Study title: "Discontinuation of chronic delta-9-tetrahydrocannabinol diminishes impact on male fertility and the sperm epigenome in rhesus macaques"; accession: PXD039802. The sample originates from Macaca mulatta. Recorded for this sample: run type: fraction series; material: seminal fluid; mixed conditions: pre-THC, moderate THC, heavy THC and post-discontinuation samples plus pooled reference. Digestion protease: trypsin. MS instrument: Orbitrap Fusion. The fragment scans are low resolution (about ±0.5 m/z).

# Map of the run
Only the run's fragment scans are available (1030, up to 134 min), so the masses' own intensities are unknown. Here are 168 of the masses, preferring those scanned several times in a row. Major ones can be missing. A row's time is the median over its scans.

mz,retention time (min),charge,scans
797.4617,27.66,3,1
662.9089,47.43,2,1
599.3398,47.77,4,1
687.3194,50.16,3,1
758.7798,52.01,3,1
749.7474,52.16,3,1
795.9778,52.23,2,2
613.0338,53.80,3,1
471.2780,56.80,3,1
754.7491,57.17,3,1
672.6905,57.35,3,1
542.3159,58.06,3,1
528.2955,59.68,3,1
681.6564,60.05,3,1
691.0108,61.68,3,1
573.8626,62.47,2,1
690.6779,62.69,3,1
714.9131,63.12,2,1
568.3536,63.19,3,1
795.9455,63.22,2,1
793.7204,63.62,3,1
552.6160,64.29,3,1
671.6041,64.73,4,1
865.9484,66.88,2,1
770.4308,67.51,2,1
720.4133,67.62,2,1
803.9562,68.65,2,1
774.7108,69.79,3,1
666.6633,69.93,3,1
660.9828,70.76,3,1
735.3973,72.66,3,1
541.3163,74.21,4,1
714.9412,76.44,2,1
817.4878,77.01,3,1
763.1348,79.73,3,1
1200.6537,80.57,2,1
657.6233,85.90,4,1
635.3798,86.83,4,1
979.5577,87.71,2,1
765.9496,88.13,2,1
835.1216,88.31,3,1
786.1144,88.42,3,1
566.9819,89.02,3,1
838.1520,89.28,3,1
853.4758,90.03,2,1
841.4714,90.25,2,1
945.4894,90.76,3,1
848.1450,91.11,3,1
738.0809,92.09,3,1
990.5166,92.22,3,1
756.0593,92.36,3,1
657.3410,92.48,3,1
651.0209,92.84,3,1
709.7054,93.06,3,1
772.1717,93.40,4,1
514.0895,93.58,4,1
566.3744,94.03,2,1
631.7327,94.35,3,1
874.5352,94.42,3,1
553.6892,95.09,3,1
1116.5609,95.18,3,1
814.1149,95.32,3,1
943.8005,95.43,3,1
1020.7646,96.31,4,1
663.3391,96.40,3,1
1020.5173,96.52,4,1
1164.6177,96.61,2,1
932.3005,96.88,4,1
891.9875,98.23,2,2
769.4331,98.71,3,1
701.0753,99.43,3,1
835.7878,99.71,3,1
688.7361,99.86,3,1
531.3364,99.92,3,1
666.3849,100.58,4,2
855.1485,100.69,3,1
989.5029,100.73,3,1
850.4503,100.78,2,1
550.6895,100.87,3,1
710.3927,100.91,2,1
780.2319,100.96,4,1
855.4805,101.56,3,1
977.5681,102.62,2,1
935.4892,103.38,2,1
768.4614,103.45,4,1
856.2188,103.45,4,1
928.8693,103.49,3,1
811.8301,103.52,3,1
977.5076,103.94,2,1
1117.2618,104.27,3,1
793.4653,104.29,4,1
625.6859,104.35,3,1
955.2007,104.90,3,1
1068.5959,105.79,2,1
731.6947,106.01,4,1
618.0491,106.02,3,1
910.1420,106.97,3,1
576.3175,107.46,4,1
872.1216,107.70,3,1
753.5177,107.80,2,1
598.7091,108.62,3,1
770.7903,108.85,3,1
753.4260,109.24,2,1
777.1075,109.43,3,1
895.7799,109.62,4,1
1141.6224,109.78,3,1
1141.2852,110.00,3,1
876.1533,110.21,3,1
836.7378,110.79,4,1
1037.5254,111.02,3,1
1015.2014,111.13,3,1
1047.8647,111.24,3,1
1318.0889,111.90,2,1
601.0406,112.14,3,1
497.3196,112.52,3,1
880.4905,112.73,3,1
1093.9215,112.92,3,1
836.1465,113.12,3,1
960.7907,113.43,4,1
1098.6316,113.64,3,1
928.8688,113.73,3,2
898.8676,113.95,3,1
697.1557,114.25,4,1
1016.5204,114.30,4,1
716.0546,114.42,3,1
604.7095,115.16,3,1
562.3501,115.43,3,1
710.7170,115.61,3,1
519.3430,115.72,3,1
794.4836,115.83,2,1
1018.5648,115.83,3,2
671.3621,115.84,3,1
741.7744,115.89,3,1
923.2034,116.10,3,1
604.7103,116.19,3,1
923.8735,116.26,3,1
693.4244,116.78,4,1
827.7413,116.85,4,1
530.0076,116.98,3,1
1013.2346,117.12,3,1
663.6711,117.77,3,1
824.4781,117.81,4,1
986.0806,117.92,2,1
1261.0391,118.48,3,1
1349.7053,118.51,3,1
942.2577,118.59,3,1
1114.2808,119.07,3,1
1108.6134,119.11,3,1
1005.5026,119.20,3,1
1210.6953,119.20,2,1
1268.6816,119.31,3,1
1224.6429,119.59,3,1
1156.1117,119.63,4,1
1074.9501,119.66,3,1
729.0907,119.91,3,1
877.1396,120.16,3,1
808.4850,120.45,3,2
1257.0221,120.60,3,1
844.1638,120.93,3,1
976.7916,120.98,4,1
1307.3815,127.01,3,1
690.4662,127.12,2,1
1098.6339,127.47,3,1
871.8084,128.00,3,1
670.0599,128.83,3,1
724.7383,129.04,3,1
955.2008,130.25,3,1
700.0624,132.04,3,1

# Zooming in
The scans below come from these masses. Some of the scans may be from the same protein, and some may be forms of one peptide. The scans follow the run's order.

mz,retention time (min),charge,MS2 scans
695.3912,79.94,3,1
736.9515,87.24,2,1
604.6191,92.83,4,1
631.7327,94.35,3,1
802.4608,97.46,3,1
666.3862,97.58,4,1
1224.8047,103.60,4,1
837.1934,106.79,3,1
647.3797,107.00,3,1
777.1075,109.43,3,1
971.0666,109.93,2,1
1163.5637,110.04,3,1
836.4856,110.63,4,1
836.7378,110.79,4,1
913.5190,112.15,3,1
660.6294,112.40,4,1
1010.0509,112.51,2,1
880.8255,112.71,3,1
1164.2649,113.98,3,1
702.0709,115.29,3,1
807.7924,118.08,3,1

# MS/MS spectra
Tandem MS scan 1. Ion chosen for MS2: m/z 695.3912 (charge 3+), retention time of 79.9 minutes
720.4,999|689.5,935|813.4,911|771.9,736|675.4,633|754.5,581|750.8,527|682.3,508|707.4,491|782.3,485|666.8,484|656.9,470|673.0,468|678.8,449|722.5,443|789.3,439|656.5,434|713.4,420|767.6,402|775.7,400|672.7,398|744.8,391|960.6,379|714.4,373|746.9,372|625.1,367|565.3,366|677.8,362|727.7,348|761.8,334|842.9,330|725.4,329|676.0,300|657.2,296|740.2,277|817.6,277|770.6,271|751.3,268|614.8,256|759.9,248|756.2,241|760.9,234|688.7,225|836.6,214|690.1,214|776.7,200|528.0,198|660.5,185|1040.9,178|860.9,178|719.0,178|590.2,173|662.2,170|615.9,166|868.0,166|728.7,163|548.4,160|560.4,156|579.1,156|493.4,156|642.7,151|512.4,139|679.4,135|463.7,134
Peak assignments: y2+ +NK(tmtpro) = 565.3, b3+ +(tmtpro)-AAL = 560.4, b7++ = 493.4, b12++ = 817.6, y7++ or b9++ = 614.8, y8++ or b10++ = 678.8, parent-H2O+++ = 689.5
Top candidate: (tmtpro)-AALPAQELEEYNK(tmtpro), highly likely
Source protein: Angiotensin-converting enzyme (ACE, A0A1D5R9B8)

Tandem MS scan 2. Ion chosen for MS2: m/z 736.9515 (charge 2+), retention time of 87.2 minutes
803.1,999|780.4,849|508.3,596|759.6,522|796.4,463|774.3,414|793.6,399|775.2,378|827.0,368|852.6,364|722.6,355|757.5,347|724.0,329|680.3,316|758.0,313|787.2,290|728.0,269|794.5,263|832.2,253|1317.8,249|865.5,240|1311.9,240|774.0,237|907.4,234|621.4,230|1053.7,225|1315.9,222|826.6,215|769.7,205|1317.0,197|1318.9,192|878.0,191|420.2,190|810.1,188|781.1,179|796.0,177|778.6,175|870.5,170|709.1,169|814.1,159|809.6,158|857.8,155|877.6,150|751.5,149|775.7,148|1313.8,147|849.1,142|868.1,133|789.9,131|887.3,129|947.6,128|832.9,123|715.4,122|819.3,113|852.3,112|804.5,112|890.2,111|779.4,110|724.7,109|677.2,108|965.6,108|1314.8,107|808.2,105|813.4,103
Peak assignments: y2+ +GK(tmtpro) = 508.3, y3+ +L = 621.4, y4+ +T = 722.6, y5+ +A = 793.6, y7+ +FI = 1053.7, b1+ +(tmtpro)-D = 420.2, b3+ +FI = 680.3, b4+ +A = 751.5, b5+ +T = 852.6, b6+ +L = 965.6, b6-H2O+ = 947.6, parent-H2O++ = 728.0, y5+ 13C = 794.5
Top candidate: (tmtpro)-DFIATLGK(tmtpro), highly likely
Source protein: acid phosphatase (ACP3, F7FVP6)

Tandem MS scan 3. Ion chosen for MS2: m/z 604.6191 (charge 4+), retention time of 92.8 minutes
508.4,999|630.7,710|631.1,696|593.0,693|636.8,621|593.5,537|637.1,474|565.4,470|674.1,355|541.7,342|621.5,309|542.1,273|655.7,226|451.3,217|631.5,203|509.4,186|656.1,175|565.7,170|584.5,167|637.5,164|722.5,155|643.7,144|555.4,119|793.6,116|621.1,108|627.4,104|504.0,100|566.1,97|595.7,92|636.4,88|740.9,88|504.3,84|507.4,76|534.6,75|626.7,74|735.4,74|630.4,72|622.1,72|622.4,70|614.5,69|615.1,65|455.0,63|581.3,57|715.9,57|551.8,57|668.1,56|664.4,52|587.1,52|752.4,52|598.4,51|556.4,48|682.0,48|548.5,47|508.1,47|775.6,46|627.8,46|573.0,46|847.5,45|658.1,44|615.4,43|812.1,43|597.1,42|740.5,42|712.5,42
Relative to scan 2, this peptide measures about 942.56 Da heavier. Shared peaks include scan 2's y2+, y3+, y4+ and y5+.
Peak assignments: y1+ +K(tmtpro) = 451.3, y2+ +G = 508.4, y3+ +L = 621.5, y4+ +T = 722.5, y5+ +A = 793.6, b2+ +(tmtpro)-LH = 555.4, b6++ = 682.0, b8+++ +FI = 541.7, b9++ +A = 847.5, b9+++ = 565.4, b11+++ +TL = 636.8, y2+ 13C = 509.4, b2+ 13C = 556.4
Top candidate: (tmtpro)-LHPYK(tmtpro)DFIATLGK(tmtpro), almost certain
Source protein: acid phosphatase (ACP3, F7FVP6)

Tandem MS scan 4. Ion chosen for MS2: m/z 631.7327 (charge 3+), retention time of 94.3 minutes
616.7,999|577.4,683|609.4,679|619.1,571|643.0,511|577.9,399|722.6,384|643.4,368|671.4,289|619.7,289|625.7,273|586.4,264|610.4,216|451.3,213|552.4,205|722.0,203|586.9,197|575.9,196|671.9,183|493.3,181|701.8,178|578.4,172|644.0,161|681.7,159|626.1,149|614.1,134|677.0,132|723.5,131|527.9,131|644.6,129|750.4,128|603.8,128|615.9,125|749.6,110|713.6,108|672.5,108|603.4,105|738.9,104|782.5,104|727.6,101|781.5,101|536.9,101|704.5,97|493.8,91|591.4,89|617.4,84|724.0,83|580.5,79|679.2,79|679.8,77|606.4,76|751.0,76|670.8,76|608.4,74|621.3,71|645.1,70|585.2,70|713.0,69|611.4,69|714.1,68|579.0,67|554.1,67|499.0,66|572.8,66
Peak assignments: y1+ +K(tmtpro) = 451.3, y2+ +T = 552.4, y3+ +G = 609.4, y4+ +L = 722.6, b4+ = 781.5, b6++ +GF = 493.3, b7++ +S = 536.9, b8++ +V = 586.4, b9++ +L = 643.0, b10++ +G = 671.4, b11++ +T = 722.0, a3+ or y9-H2O++ = 616.7, y3+ 13C = 610.4, y4+ 13C = 723.5
Top candidate: (tmtpro)-LIIHGFSVLGTK(tmtpro), almost certain
Source protein: Phospholipase A1 member A (PLA1A, F6REC7)

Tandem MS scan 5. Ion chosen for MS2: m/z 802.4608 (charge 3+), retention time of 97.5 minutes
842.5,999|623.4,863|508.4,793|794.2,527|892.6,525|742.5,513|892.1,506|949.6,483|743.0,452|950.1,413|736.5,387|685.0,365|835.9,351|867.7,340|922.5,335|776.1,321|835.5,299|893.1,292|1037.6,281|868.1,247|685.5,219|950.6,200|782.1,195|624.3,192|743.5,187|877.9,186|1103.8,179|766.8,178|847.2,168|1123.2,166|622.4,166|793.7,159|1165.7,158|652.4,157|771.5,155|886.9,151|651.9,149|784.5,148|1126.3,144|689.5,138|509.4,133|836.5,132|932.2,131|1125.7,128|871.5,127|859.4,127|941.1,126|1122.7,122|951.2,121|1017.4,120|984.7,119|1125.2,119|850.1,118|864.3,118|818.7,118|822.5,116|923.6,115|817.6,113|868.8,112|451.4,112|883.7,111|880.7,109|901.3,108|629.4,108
Peak assignments: y1+ +K(tmtpro) = 451.4, y2+ +G = 508.4, y3+ +N(deam) = 623.4, y4+ +L = 736.5, y5+ +W = 922.5, y6+ +D = 1037.6, y7+ +Q = 1165.7, y8++ +H = 651.9, b4+ = 689.5, b8+ = 1103.8, b10++ +HQ = 685.0, b11++ +D = 742.5, b12++ +W = 835.9, b13++ +L = 892.1, b14++ +N(deam) = 949.6, b5-H2O+ = 784.5, b7-H2O+ = 984.7, y2+ 13C = 509.4, y3+ 13C = 624.3, y5+ 13C = 923.6
Top candidate: (tmtpro)-VVSVLTVTHQDWLN(deam)GK(tmtpro), almost certain
Source protein: Ig-like domain-containing protein (F7HL06)

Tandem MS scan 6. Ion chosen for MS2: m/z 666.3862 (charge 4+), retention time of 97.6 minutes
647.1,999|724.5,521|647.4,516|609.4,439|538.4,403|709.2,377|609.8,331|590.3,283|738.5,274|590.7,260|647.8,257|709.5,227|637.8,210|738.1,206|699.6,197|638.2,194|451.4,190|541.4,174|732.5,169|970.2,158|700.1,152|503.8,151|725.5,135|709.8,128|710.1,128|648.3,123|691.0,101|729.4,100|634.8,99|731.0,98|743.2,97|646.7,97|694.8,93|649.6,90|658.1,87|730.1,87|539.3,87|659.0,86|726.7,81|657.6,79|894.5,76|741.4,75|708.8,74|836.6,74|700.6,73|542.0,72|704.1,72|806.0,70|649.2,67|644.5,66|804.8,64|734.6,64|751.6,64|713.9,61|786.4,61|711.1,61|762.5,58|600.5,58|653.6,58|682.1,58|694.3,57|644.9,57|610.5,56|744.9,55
Peak assignments: y1+ +K(tmtpro) = 451.4, y2+ +S = 538.4, y3+ +W = 724.5, b4+ = 709.5, b11+++ = 609.4, b12++ +I = 970.2, b12+++ = 647.1, b13+++ +W = 709.2, y2+ 13C = 539.3, y3+ 13C = 725.5
Top candidate: (tmtpro)-LSGFHDK(tmtpro)DLFGIWSK(tmtpro), highly likely
Source protein: acid phosphatase (ACP3, F7FVP6)

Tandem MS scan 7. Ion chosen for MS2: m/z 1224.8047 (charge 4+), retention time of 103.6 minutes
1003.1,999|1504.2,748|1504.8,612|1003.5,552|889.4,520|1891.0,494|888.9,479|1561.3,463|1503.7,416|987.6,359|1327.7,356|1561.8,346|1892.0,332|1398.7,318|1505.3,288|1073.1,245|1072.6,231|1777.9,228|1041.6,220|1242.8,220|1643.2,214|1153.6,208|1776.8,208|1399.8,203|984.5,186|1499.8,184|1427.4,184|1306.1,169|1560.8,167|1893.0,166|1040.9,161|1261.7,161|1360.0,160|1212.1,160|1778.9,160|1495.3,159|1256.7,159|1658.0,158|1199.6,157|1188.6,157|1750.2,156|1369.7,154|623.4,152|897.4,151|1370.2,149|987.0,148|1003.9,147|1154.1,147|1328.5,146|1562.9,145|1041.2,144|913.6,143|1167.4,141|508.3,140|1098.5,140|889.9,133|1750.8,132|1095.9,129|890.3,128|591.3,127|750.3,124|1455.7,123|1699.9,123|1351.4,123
Peak assignments: y2+ +GK(tmtpro) = 508.3, y3+ +N(deam) = 623.4, y5+ +C(cam)N = 897.4, y13++ = 987.0, y16++ +YGI = 1153.6, y18++ +TD = 1261.7, y23++ = 1503.7, y23+++ = 1003.1, y24++ +N = 1560.8, y24+++ = 1040.9, y27++ +TNY = 1750.2, b5+ = 984.5, b6+ +N = 1098.5, b7+ +T = 1199.6, b8+ +Q = 1327.7, b9+ +A = 1398.7, b10+ +T = 1499.8, b12+ +NY = 1776.8, b12++ = 888.9, b13+ +N = 1891.0, b8+ 13C = 1328.5, b9+ 13C = 1399.8, b12+ 13C = 1777.9, b13+ 13C = 1892.0
Top candidate: (tmtpro)-WESNYNTQATNYNPGDQSTDYGIFQINSHYWC(cam)NN(deam)GK(tmtpro), highly likely
Source protein: Lysozyme C (LYZ, P30201)

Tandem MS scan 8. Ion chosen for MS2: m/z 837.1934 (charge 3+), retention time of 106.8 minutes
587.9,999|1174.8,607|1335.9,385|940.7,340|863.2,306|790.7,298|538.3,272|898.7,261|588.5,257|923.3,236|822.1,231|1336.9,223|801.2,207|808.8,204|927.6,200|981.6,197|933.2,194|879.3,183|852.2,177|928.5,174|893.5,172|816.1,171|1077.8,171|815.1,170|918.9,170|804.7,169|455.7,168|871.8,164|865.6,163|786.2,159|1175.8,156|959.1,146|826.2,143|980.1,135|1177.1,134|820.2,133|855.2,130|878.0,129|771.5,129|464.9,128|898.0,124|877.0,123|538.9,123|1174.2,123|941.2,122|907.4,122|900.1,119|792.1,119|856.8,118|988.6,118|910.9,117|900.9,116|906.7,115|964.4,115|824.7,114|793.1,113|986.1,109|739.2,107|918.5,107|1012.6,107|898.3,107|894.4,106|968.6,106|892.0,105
Peak assignments: y4+ = 1077.8, y5+ +P = 1174.8, y5++ = 587.9, y11++ = 933.2, b3+ +(tmtpro)-LLG = 588.5, b7++ = 464.9, b8++ +F = 538.3, b10+ +LF = 1335.9, y5+ 13C = 1175.8, b10+ 13C = 1336.9
Top candidate: (tmtpro)-LLGGPSVFLFPPK(tmtpro)PK(tmtpro), about even
Source protein: Ig-like domain-containing protein (F7HL06), if the peptide is right

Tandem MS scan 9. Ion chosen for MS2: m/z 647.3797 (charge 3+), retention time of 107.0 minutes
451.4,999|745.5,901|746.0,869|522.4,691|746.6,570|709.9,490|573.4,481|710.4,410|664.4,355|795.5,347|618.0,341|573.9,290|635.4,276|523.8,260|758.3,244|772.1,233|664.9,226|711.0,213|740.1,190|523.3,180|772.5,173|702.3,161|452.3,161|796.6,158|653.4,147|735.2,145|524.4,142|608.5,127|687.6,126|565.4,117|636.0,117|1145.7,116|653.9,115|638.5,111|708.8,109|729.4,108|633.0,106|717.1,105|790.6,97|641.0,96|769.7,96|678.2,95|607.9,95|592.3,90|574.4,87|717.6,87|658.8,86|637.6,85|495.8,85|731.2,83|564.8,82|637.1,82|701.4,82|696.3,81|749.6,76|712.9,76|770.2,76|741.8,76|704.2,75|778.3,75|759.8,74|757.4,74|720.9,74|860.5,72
Peak assignments: y1+ +K(tmtpro) = 451.4, y2+ +A = 522.4, y3+ +L = 635.4, y4+ +C(cam) = 795.5, b6+ = 860.5, b7++ +W = 523.8, b8+ +V = 1145.7, b8++ = 573.4, b9++ +C(cam) = 653.4, b10++ +L = 709.9, b11++ +A = 745.5, y4-NH3+ = 778.3, y1+ 13C = 452.3, y2+ 13C = 523.3, y4+ 13C = 796.6
Top candidate: (tmtpro)-GISLANWVC(cam)LAK(tmtpro), almost certain
Source protein: Lysozyme C (LYZ, P30201)

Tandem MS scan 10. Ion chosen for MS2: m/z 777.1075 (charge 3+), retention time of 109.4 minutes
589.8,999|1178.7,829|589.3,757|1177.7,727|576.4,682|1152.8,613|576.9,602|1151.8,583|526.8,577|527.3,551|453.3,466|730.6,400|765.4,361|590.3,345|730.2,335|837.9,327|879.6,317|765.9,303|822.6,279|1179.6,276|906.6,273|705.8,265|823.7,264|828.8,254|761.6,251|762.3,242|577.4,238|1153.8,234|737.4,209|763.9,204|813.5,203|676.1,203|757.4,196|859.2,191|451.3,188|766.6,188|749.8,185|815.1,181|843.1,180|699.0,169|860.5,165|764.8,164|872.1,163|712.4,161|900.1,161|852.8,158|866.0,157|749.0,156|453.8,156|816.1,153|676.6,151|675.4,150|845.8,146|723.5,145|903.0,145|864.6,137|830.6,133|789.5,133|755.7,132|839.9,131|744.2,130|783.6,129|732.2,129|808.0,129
Peak assignments: y1+ +K(tmtpro) = 451.3, y5+ = 879.6, y8+ +PSN = 1177.7, y8++ = 589.3, y10++ +FV = 712.4, b7+ = 1151.8, b7++ = 576.4
Top candidate: (tmtpro)-VQFLLFVPSNPNC(cam)GK(tmtpro) isolated at M+1, about even
Source protein: Phospholipase A1 member A (PLA1A, F6REC7), if the peptide is right

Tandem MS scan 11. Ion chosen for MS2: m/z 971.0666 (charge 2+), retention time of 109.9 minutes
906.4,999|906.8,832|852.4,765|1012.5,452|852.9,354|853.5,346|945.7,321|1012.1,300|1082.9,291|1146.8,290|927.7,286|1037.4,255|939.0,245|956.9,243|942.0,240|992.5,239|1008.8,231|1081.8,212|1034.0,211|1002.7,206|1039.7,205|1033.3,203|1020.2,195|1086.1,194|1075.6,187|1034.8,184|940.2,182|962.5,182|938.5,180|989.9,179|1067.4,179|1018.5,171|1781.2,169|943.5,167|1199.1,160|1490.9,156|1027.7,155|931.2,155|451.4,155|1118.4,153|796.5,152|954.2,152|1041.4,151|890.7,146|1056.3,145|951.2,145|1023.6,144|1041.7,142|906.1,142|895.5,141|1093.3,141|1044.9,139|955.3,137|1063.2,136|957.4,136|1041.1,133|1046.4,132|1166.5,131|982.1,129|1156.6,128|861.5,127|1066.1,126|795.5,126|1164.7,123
Peak assignments: none made
Top candidate: unknown

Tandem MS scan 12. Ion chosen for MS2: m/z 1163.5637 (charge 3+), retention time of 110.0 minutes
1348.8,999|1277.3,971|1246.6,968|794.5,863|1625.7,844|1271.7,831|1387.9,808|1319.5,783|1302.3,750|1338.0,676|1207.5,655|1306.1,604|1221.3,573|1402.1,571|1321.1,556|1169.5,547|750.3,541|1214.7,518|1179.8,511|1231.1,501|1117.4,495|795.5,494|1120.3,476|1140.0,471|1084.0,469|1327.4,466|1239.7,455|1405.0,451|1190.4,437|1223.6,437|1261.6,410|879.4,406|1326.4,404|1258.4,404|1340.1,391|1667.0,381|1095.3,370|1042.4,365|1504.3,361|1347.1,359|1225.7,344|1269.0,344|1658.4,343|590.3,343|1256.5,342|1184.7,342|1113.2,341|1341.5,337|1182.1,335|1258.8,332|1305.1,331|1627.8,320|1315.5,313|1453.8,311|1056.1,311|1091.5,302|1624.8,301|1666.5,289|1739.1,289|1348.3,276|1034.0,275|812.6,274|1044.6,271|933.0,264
Peak assignments: y6+ = 750.3, y7+ +E = 879.4, y8+ +Y = 1042.4, y9+ +H = 1179.8, y13+ = 1624.8, y20++ = 1207.5, b4+ = 794.5, b8+ = 1223.6, b14++ = 933.0, b17++ +GME = 1091.5, b4+ 13C = 795.5
Top candidate: (tmtpro)-ESSWPQGFGQLTQ(deam)LGMEQHYELGEYIR, more likely than not or (tmtpro)-ESSWPQGFGQ(deam)LTQLGMEQHYELGEYIR, less likely or (tmtpro)-ESSWPQ(deam)GFGQLTQLGMEQHYELGEYIR, less likely
Localization is not certain.
Source protein: acid phosphatase (ACP3, F7FVP6), if the peptide is right

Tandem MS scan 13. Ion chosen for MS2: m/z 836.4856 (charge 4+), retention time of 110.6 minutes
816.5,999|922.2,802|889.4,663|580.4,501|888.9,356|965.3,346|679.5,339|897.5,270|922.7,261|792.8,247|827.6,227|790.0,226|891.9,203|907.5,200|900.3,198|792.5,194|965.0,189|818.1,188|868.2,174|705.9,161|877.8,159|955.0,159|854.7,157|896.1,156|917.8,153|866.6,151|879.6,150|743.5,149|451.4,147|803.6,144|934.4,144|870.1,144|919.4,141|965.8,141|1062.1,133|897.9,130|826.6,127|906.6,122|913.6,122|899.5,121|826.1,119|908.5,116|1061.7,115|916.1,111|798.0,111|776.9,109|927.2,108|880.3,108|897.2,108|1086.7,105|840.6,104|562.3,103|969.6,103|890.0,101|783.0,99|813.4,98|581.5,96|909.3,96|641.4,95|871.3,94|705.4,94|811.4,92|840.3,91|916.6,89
Peak assignments: y1+ +K(tmtpro) = 451.4, y2+ +E = 580.4, y3+ +V = 679.5, y4+ +F = 826.6, y5+ +A = 897.5, y12++ = 816.5, b16+++ = 888.9, b17+++ +V = 922.2, b18+++ +E = 965.3, y2+ 13C = 581.5
Top candidate: (tmtpro)-ATK(tmtpro)EQLK(tmtpro)GVMDNFAAFVEK(tmtpro), almost certain
Source protein: Albumin (ALB, Q28522)

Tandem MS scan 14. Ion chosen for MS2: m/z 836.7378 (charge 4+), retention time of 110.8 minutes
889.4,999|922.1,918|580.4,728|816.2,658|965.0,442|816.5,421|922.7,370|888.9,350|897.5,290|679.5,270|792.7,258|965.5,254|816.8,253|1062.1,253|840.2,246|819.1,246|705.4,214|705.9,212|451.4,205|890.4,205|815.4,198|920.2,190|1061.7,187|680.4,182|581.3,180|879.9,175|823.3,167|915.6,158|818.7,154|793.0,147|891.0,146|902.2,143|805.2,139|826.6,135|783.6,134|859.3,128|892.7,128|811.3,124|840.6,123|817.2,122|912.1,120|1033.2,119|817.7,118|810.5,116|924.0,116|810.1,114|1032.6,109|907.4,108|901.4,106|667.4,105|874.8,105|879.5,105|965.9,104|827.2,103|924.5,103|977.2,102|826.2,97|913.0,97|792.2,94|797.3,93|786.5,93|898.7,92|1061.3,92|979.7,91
Peak assignments: y1+ +K(tmtpro) = 451.4, y2+ +E = 580.4, y3+ +V = 679.5, y4+ +F = 826.6, y5+ +A = 897.5, y12++ = 816.5, y13++ +K(tmtpro) = 1032.6, b16+++ = 888.9, b17+++ +V = 922.1, b18+++ +E = 965.0, y2+ 13C = 581.3, y5+ 13C = 898.7
Top candidate: (tmtpro)-ATK(tmtpro)EQLK(tmtpro)GVMDNFAAFVEK(tmtpro) isolated at M+1, almost certain
Source protein: Albumin (ALB, Q28522)

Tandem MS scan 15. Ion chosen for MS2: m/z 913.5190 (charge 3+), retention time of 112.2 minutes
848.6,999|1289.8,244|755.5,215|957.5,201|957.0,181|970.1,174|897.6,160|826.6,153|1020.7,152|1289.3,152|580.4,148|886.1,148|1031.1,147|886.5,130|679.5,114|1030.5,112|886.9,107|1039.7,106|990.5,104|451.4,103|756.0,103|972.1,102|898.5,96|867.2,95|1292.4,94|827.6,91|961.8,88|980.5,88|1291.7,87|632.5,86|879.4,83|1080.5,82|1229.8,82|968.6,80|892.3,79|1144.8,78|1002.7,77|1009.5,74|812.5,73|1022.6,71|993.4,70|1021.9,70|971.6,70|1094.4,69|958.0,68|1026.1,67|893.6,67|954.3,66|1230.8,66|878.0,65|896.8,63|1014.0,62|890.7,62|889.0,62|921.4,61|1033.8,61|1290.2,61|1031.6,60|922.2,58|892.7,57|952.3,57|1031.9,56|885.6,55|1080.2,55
Against scan 13, this peptide measures about 604.38 Da lighter. Recurring here: scan 13's y1+, y2+, y3+, y4+ and y5+.
Peak assignments: y1+ +K(tmtpro) = 451.4, y2+ +E = 580.4, y3+ +V = 679.5, y4+ +F = 826.6, y5+ +A = 897.6, y6+ +A = 968.6, y8+ +NF = 1229.8, b6++ = 632.5, b8++ +MD = 755.5, b9++ +N = 812.5, b10++ +F = 886.1, b12++ +AA = 957.0, b13++ +F = 1030.5, y4+ 13C = 827.6, y5+ 13C = 898.5, y8+ 13C = 1230.8
Top candidate: (tmtpro)-EQLK(tmtpro)GVMDNFAAFVEK(tmtpro), almost certain
Source protein: Albumin (ALB, Q28522)

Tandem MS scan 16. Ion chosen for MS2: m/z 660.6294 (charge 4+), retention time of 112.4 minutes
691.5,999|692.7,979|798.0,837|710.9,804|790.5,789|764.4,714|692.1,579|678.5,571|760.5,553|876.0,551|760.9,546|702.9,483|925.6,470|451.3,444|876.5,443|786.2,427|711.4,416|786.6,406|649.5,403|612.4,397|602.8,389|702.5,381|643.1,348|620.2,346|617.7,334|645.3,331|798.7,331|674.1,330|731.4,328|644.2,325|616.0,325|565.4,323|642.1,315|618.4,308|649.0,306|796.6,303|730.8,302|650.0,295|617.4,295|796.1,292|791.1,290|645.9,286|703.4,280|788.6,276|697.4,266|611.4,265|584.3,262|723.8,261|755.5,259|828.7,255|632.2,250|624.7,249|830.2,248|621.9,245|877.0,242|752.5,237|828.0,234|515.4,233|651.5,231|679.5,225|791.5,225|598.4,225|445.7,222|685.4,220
Peak assignments: y1+ +K(tmtpro) = 451.3, y2+ +N = 565.4, y3+ +L = 678.5, y10++ = 710.9, y11++ +V = 760.9, y12++ +A = 796.1, y13++ +C(cam) = 876.0, y14++ +V = 925.6, b4+ = 691.5, b5+ +V = 790.5, b11++ = 702.9, b15+++ = 621.9, y3+ 13C = 679.5
Top candidate: (tmtpro)-GTEVVVC(cam)AVNALAHHVLNK(tmtpro), almost certain
Source protein: Mitochondrial enolase superfamily member 1 (ENOSF1, F6ZR44)

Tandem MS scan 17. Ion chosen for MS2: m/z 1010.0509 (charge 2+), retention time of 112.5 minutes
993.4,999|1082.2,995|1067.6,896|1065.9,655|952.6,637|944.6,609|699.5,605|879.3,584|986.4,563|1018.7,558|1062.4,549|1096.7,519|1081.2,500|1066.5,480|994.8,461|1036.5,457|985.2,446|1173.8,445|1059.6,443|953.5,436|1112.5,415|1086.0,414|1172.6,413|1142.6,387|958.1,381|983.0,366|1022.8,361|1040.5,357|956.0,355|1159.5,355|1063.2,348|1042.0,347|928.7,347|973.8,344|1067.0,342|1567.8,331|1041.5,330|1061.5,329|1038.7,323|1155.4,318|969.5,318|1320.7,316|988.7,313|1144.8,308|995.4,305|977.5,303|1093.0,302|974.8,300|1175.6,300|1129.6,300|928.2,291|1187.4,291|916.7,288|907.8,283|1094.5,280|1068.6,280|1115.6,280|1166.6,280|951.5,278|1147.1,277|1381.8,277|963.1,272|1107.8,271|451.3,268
Peak assignments: y1+ +K(tmtpro) = 451.3, y3+ +FT = 699.5, y6+ +PGV = 952.6, y9+ +WEN = 1381.8, y10+ +W = 1567.8, b5+ = 1067.6, b8+ +PGV = 1320.7, b5+ 13C = 1068.6
Top candidate: (tmtpro)-FWWENPGVFTK(tmtpro), highly likely
Source protein: Lactoperoxidase (EGK_08576, G7NHR9)

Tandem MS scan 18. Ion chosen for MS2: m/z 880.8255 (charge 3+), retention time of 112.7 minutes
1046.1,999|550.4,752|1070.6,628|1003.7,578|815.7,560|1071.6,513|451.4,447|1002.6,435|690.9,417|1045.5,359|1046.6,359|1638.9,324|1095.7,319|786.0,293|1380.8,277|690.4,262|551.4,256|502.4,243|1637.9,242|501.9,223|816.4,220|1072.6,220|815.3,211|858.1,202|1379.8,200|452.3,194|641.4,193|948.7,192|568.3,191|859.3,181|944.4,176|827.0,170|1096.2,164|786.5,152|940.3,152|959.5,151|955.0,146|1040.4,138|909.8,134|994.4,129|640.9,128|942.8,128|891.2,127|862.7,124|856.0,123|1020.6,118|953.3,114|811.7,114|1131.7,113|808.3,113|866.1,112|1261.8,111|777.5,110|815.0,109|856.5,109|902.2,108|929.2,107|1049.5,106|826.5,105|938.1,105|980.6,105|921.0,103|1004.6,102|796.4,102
Peak assignments: y1+ +K(tmtpro) = 451.4, y2+ +V = 550.4, y6+ = 1003.7, y6++ = 502.4, y8+ +EE = 1261.8, y11++ +PLV = 786.0, y15++ = 1045.5, b6+ = 1070.6, b8++ +PL = 640.9, b9+ +V = 1379.8, b9++ = 690.4, b11+ +EE = 1637.9, b16++ = 1095.7, b14-H2O++ = 980.6, y4+ or b4-H2O+ = 777.5, y6+ 13C = 1004.6, b6+ 13C = 1071.6
Top candidate: (tmtpro)-VFDEFQPLVEEPQ(deam)NLVK(tmtpro), about even or (tmtpro)-VFDEFQPLVEEPQNLVK(tmtpro) isolated at M+1, less likely or (tmtpro)-VFDEFQ(deam)PLVEEPQNLVK(tmtpro), less likely or (tmtpro)-VFDEFQPLVEEPQN(deam)LVK(tmtpro), less likely
Source protein: Albumin (ALB, Q28522), if the peptide is right

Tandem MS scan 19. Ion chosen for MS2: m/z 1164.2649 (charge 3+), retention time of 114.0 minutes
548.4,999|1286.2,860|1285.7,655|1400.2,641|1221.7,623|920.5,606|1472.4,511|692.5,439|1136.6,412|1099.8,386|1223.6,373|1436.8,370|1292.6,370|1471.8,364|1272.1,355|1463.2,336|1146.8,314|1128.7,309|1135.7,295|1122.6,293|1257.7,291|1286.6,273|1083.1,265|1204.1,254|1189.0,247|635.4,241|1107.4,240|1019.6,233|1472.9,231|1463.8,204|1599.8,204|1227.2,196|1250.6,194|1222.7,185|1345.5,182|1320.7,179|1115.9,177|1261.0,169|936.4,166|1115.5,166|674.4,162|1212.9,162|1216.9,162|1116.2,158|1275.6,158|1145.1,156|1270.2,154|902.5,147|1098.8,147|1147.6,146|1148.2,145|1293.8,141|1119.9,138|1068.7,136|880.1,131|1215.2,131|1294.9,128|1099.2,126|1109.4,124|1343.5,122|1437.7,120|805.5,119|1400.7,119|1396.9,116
Peak assignments: y2+ +PK(tmtpro) = 548.4, y3+ +S = 635.4, y4+ +G = 692.5, y5+ +L = 805.5, y6+ +D = 920.5, y7+ +V = 1019.6, y17++ = 1099.8, b6+ = 936.4, b7+ +W = 1122.6, b8+ +V = 1221.7, b9+ +A = 1292.6, b11+ +GS = 1436.8, b12+ +Y = 1599.8, b17++ = 1115.9, b20++ +LQV = 1285.7, b24++ = 1471.8, b19-H2O++ = 1227.2, y13++ or y6-H2O+ = 902.5, b8+ 13C = 1222.7, b9+ 13C = 1293.8, b11+ 13C = 1437.7
Top candidate: (tmtpro)-QGNFNAWVAGSYSNDQWLQVDLGSPK(tmtpro) isolated at M+1, more likely than not or (tmtpro)-QGNFNAWVAGSYSN(deam)DQWLQVDLGSPK(tmtpro), less likely
Source protein: Lactadherin isoform a (MFGE8, G7MYS0)

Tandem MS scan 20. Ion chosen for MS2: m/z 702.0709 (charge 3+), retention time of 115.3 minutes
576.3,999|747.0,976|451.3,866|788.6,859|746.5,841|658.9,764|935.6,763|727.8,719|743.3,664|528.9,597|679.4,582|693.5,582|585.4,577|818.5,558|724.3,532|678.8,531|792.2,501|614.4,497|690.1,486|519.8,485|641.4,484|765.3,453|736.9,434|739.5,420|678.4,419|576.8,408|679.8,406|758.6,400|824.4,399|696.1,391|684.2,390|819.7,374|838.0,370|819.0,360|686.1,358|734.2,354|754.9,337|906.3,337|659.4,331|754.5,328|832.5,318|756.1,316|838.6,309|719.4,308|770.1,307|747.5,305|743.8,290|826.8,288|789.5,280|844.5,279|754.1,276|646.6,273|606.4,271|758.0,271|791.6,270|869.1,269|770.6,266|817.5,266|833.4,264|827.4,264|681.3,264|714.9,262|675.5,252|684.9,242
Peak assignments: y1+ +K(tmtpro) = 451.3, y2+ +Y = 614.4, y4+ +SS = 788.6, y5+ +F = 935.6, y9++ = 693.5, b3+ +(tmtpro)-VSD = 606.4, b4+ +I = 719.4, b5+ +L = 832.5, b7++ +HS = 528.9, b8++ +I = 585.4, b9++ +F = 658.9, b12++ +SSY = 827.4, y4-H2O+ = 770.6, y4+ 13C = 789.5
Top candidate: (tmtpro)-VSDILHSIFSSYK(tmtpro), more likely than not
Source protein: Importin-5 (IPO5, F6Z6R8), if the peptide is right

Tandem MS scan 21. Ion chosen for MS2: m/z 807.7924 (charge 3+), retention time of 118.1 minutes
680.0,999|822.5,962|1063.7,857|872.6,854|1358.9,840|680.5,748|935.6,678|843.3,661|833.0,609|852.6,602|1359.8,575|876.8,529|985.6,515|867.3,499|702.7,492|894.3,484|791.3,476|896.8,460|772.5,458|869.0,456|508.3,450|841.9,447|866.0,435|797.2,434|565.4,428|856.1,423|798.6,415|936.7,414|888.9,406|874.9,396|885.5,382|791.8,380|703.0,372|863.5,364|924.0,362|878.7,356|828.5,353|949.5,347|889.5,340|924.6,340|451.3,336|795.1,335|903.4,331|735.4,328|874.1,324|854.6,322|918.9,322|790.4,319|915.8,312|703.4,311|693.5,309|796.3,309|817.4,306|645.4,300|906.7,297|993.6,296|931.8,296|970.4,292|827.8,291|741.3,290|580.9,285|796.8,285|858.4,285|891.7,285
Peak assignments: y4+ = 508.3, y5+ +H = 645.4, y7+ +NL = 872.6, y8+ +L = 985.6, y11+ +PLY = 1358.9, y11++ = 680.0, b2+ +(tmtpro)-LF = 565.4, b3+ +Q = 693.5, b4+ +E = 822.5, b5+ +L = 935.6, b6+ +Q = 1063.7, b7++ +P = 580.9, b5+ 13C = 936.7, y11+ 13C = 1359.8
Top candidate: (tmtpro)-LFQELQPLYLNLHAYVR, almost certain
Source protein: Angiotensin-converting enzyme (ACE, A0A1D5R9B8)

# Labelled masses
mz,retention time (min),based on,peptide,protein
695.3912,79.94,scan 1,(tmtpro)-AALPAQELEEYNK(tmtpro),ACE
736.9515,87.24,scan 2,(tmtpro)-DFIATLGK(tmtpro),ACP3
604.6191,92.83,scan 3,(tmtpro)-LHPYK(tmtpro)DFIATLGK(tmtpro),ACP3
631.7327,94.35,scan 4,(tmtpro)-LIIHGFSVLGTK(tmtpro),PLA1A
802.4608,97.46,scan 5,(tmtpro)-VVSVLTVTHQDWLN(deam)GK(tmtpro),Ig-like domain-containing protein (F7HL06)
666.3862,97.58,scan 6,(tmtpro)-LSGFHDK(tmtpro)DLFGIWSK(tmtpro),ACP3
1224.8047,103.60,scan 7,(tmtpro)-WESNYNTQATNYNPGDQSTDYGIFQINSHYWC(cam)NN(deam)GK(tmtpro),LYZ
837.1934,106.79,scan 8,(tmtpro)-LLGGPSVFLFPPK(tmtpro)PK(tmtpro) (uncertain),"Ig-like domain-containing protein (F7HL06), if the peptide is right"
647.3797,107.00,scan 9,(tmtpro)-GISLANWVC(cam)LAK(tmtpro),LYZ
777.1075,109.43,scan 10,(tmtpro)-VQFLLFVPSNPNC(cam)GK(tmtpro) isolated at M+1 (only a guess),"PLA1A, if the peptide is right"
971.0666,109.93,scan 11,unlabelled,-
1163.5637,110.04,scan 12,(tmtpro)-ESSWPQGFGQLTQ(deam)LGMEQHYELGEYIR (uncertain),"ACP3, if the peptide is right"
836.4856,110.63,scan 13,(tmtpro)-ATK(tmtpro)EQLK(tmtpro)GVMDNFAAFVEK(tmtpro),ALB
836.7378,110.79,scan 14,(tmtpro)-ATK(tmtpro)EQLK(tmtpro)GVMDNFAAFVEK(tmtpro) isolated at M+1,ALB
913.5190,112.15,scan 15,(tmtpro)-EQLK(tmtpro)GVMDNFAAFVEK(tmtpro),ALB
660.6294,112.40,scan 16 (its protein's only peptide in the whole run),(tmtpro)-GTEVVVC(cam)AVNALAHHVLNK(tmtpro),ENOSF1 (rests on one peptide)
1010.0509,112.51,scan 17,(tmtpro)-FWWENPGVFTK(tmtpro),Lactoperoxidase (G7NHR9)
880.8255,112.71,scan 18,(tmtpro)-VFDEFQPLVEEPQ(deam)NLVK(tmtpro) (only a guess),"ALB, if the peptide is right"
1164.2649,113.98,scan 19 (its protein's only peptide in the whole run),(tmtpro)-QGNFNAWVAGSYSNDQWLQVDLGSPK(tmtpro) isolated at M+1 (modification uncertain),MFGE8 (rests on one peptide)
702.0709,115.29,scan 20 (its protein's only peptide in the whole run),(tmtpro)-VSDILHSIFSSYK(tmtpro) (uncertain),"IPO5, if the peptide is right (rests on one peptide)"
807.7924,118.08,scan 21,(tmtpro)-LFQELQPLYLNLHAYVR,ACE

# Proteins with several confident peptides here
- Scans 1 and 21: 2 peptides of Angiotensin-converting enzyme (ACE, A0A1D5R9B8). These scans cover residues 731-743 and 842-858 of its 1307 residues.
- Scans 2, 3 and 6: 3 peptides of acid phosphatase (ACP3, F7FVP6). These scans cover residues 181-208 of its 418 residues. Scan 12 may belong here too.
- Scans 7 and 9: 2 peptides of Lysozyme C (LYZ, P30201). These scans cover residues 40-87 of its 148 residues.
- Scans 13, 14 and 15: 2 peptides of Albumin (ALB, Q28522). These scans cover residues 555-573 of its 600 residues. Scan 18 may belong here too.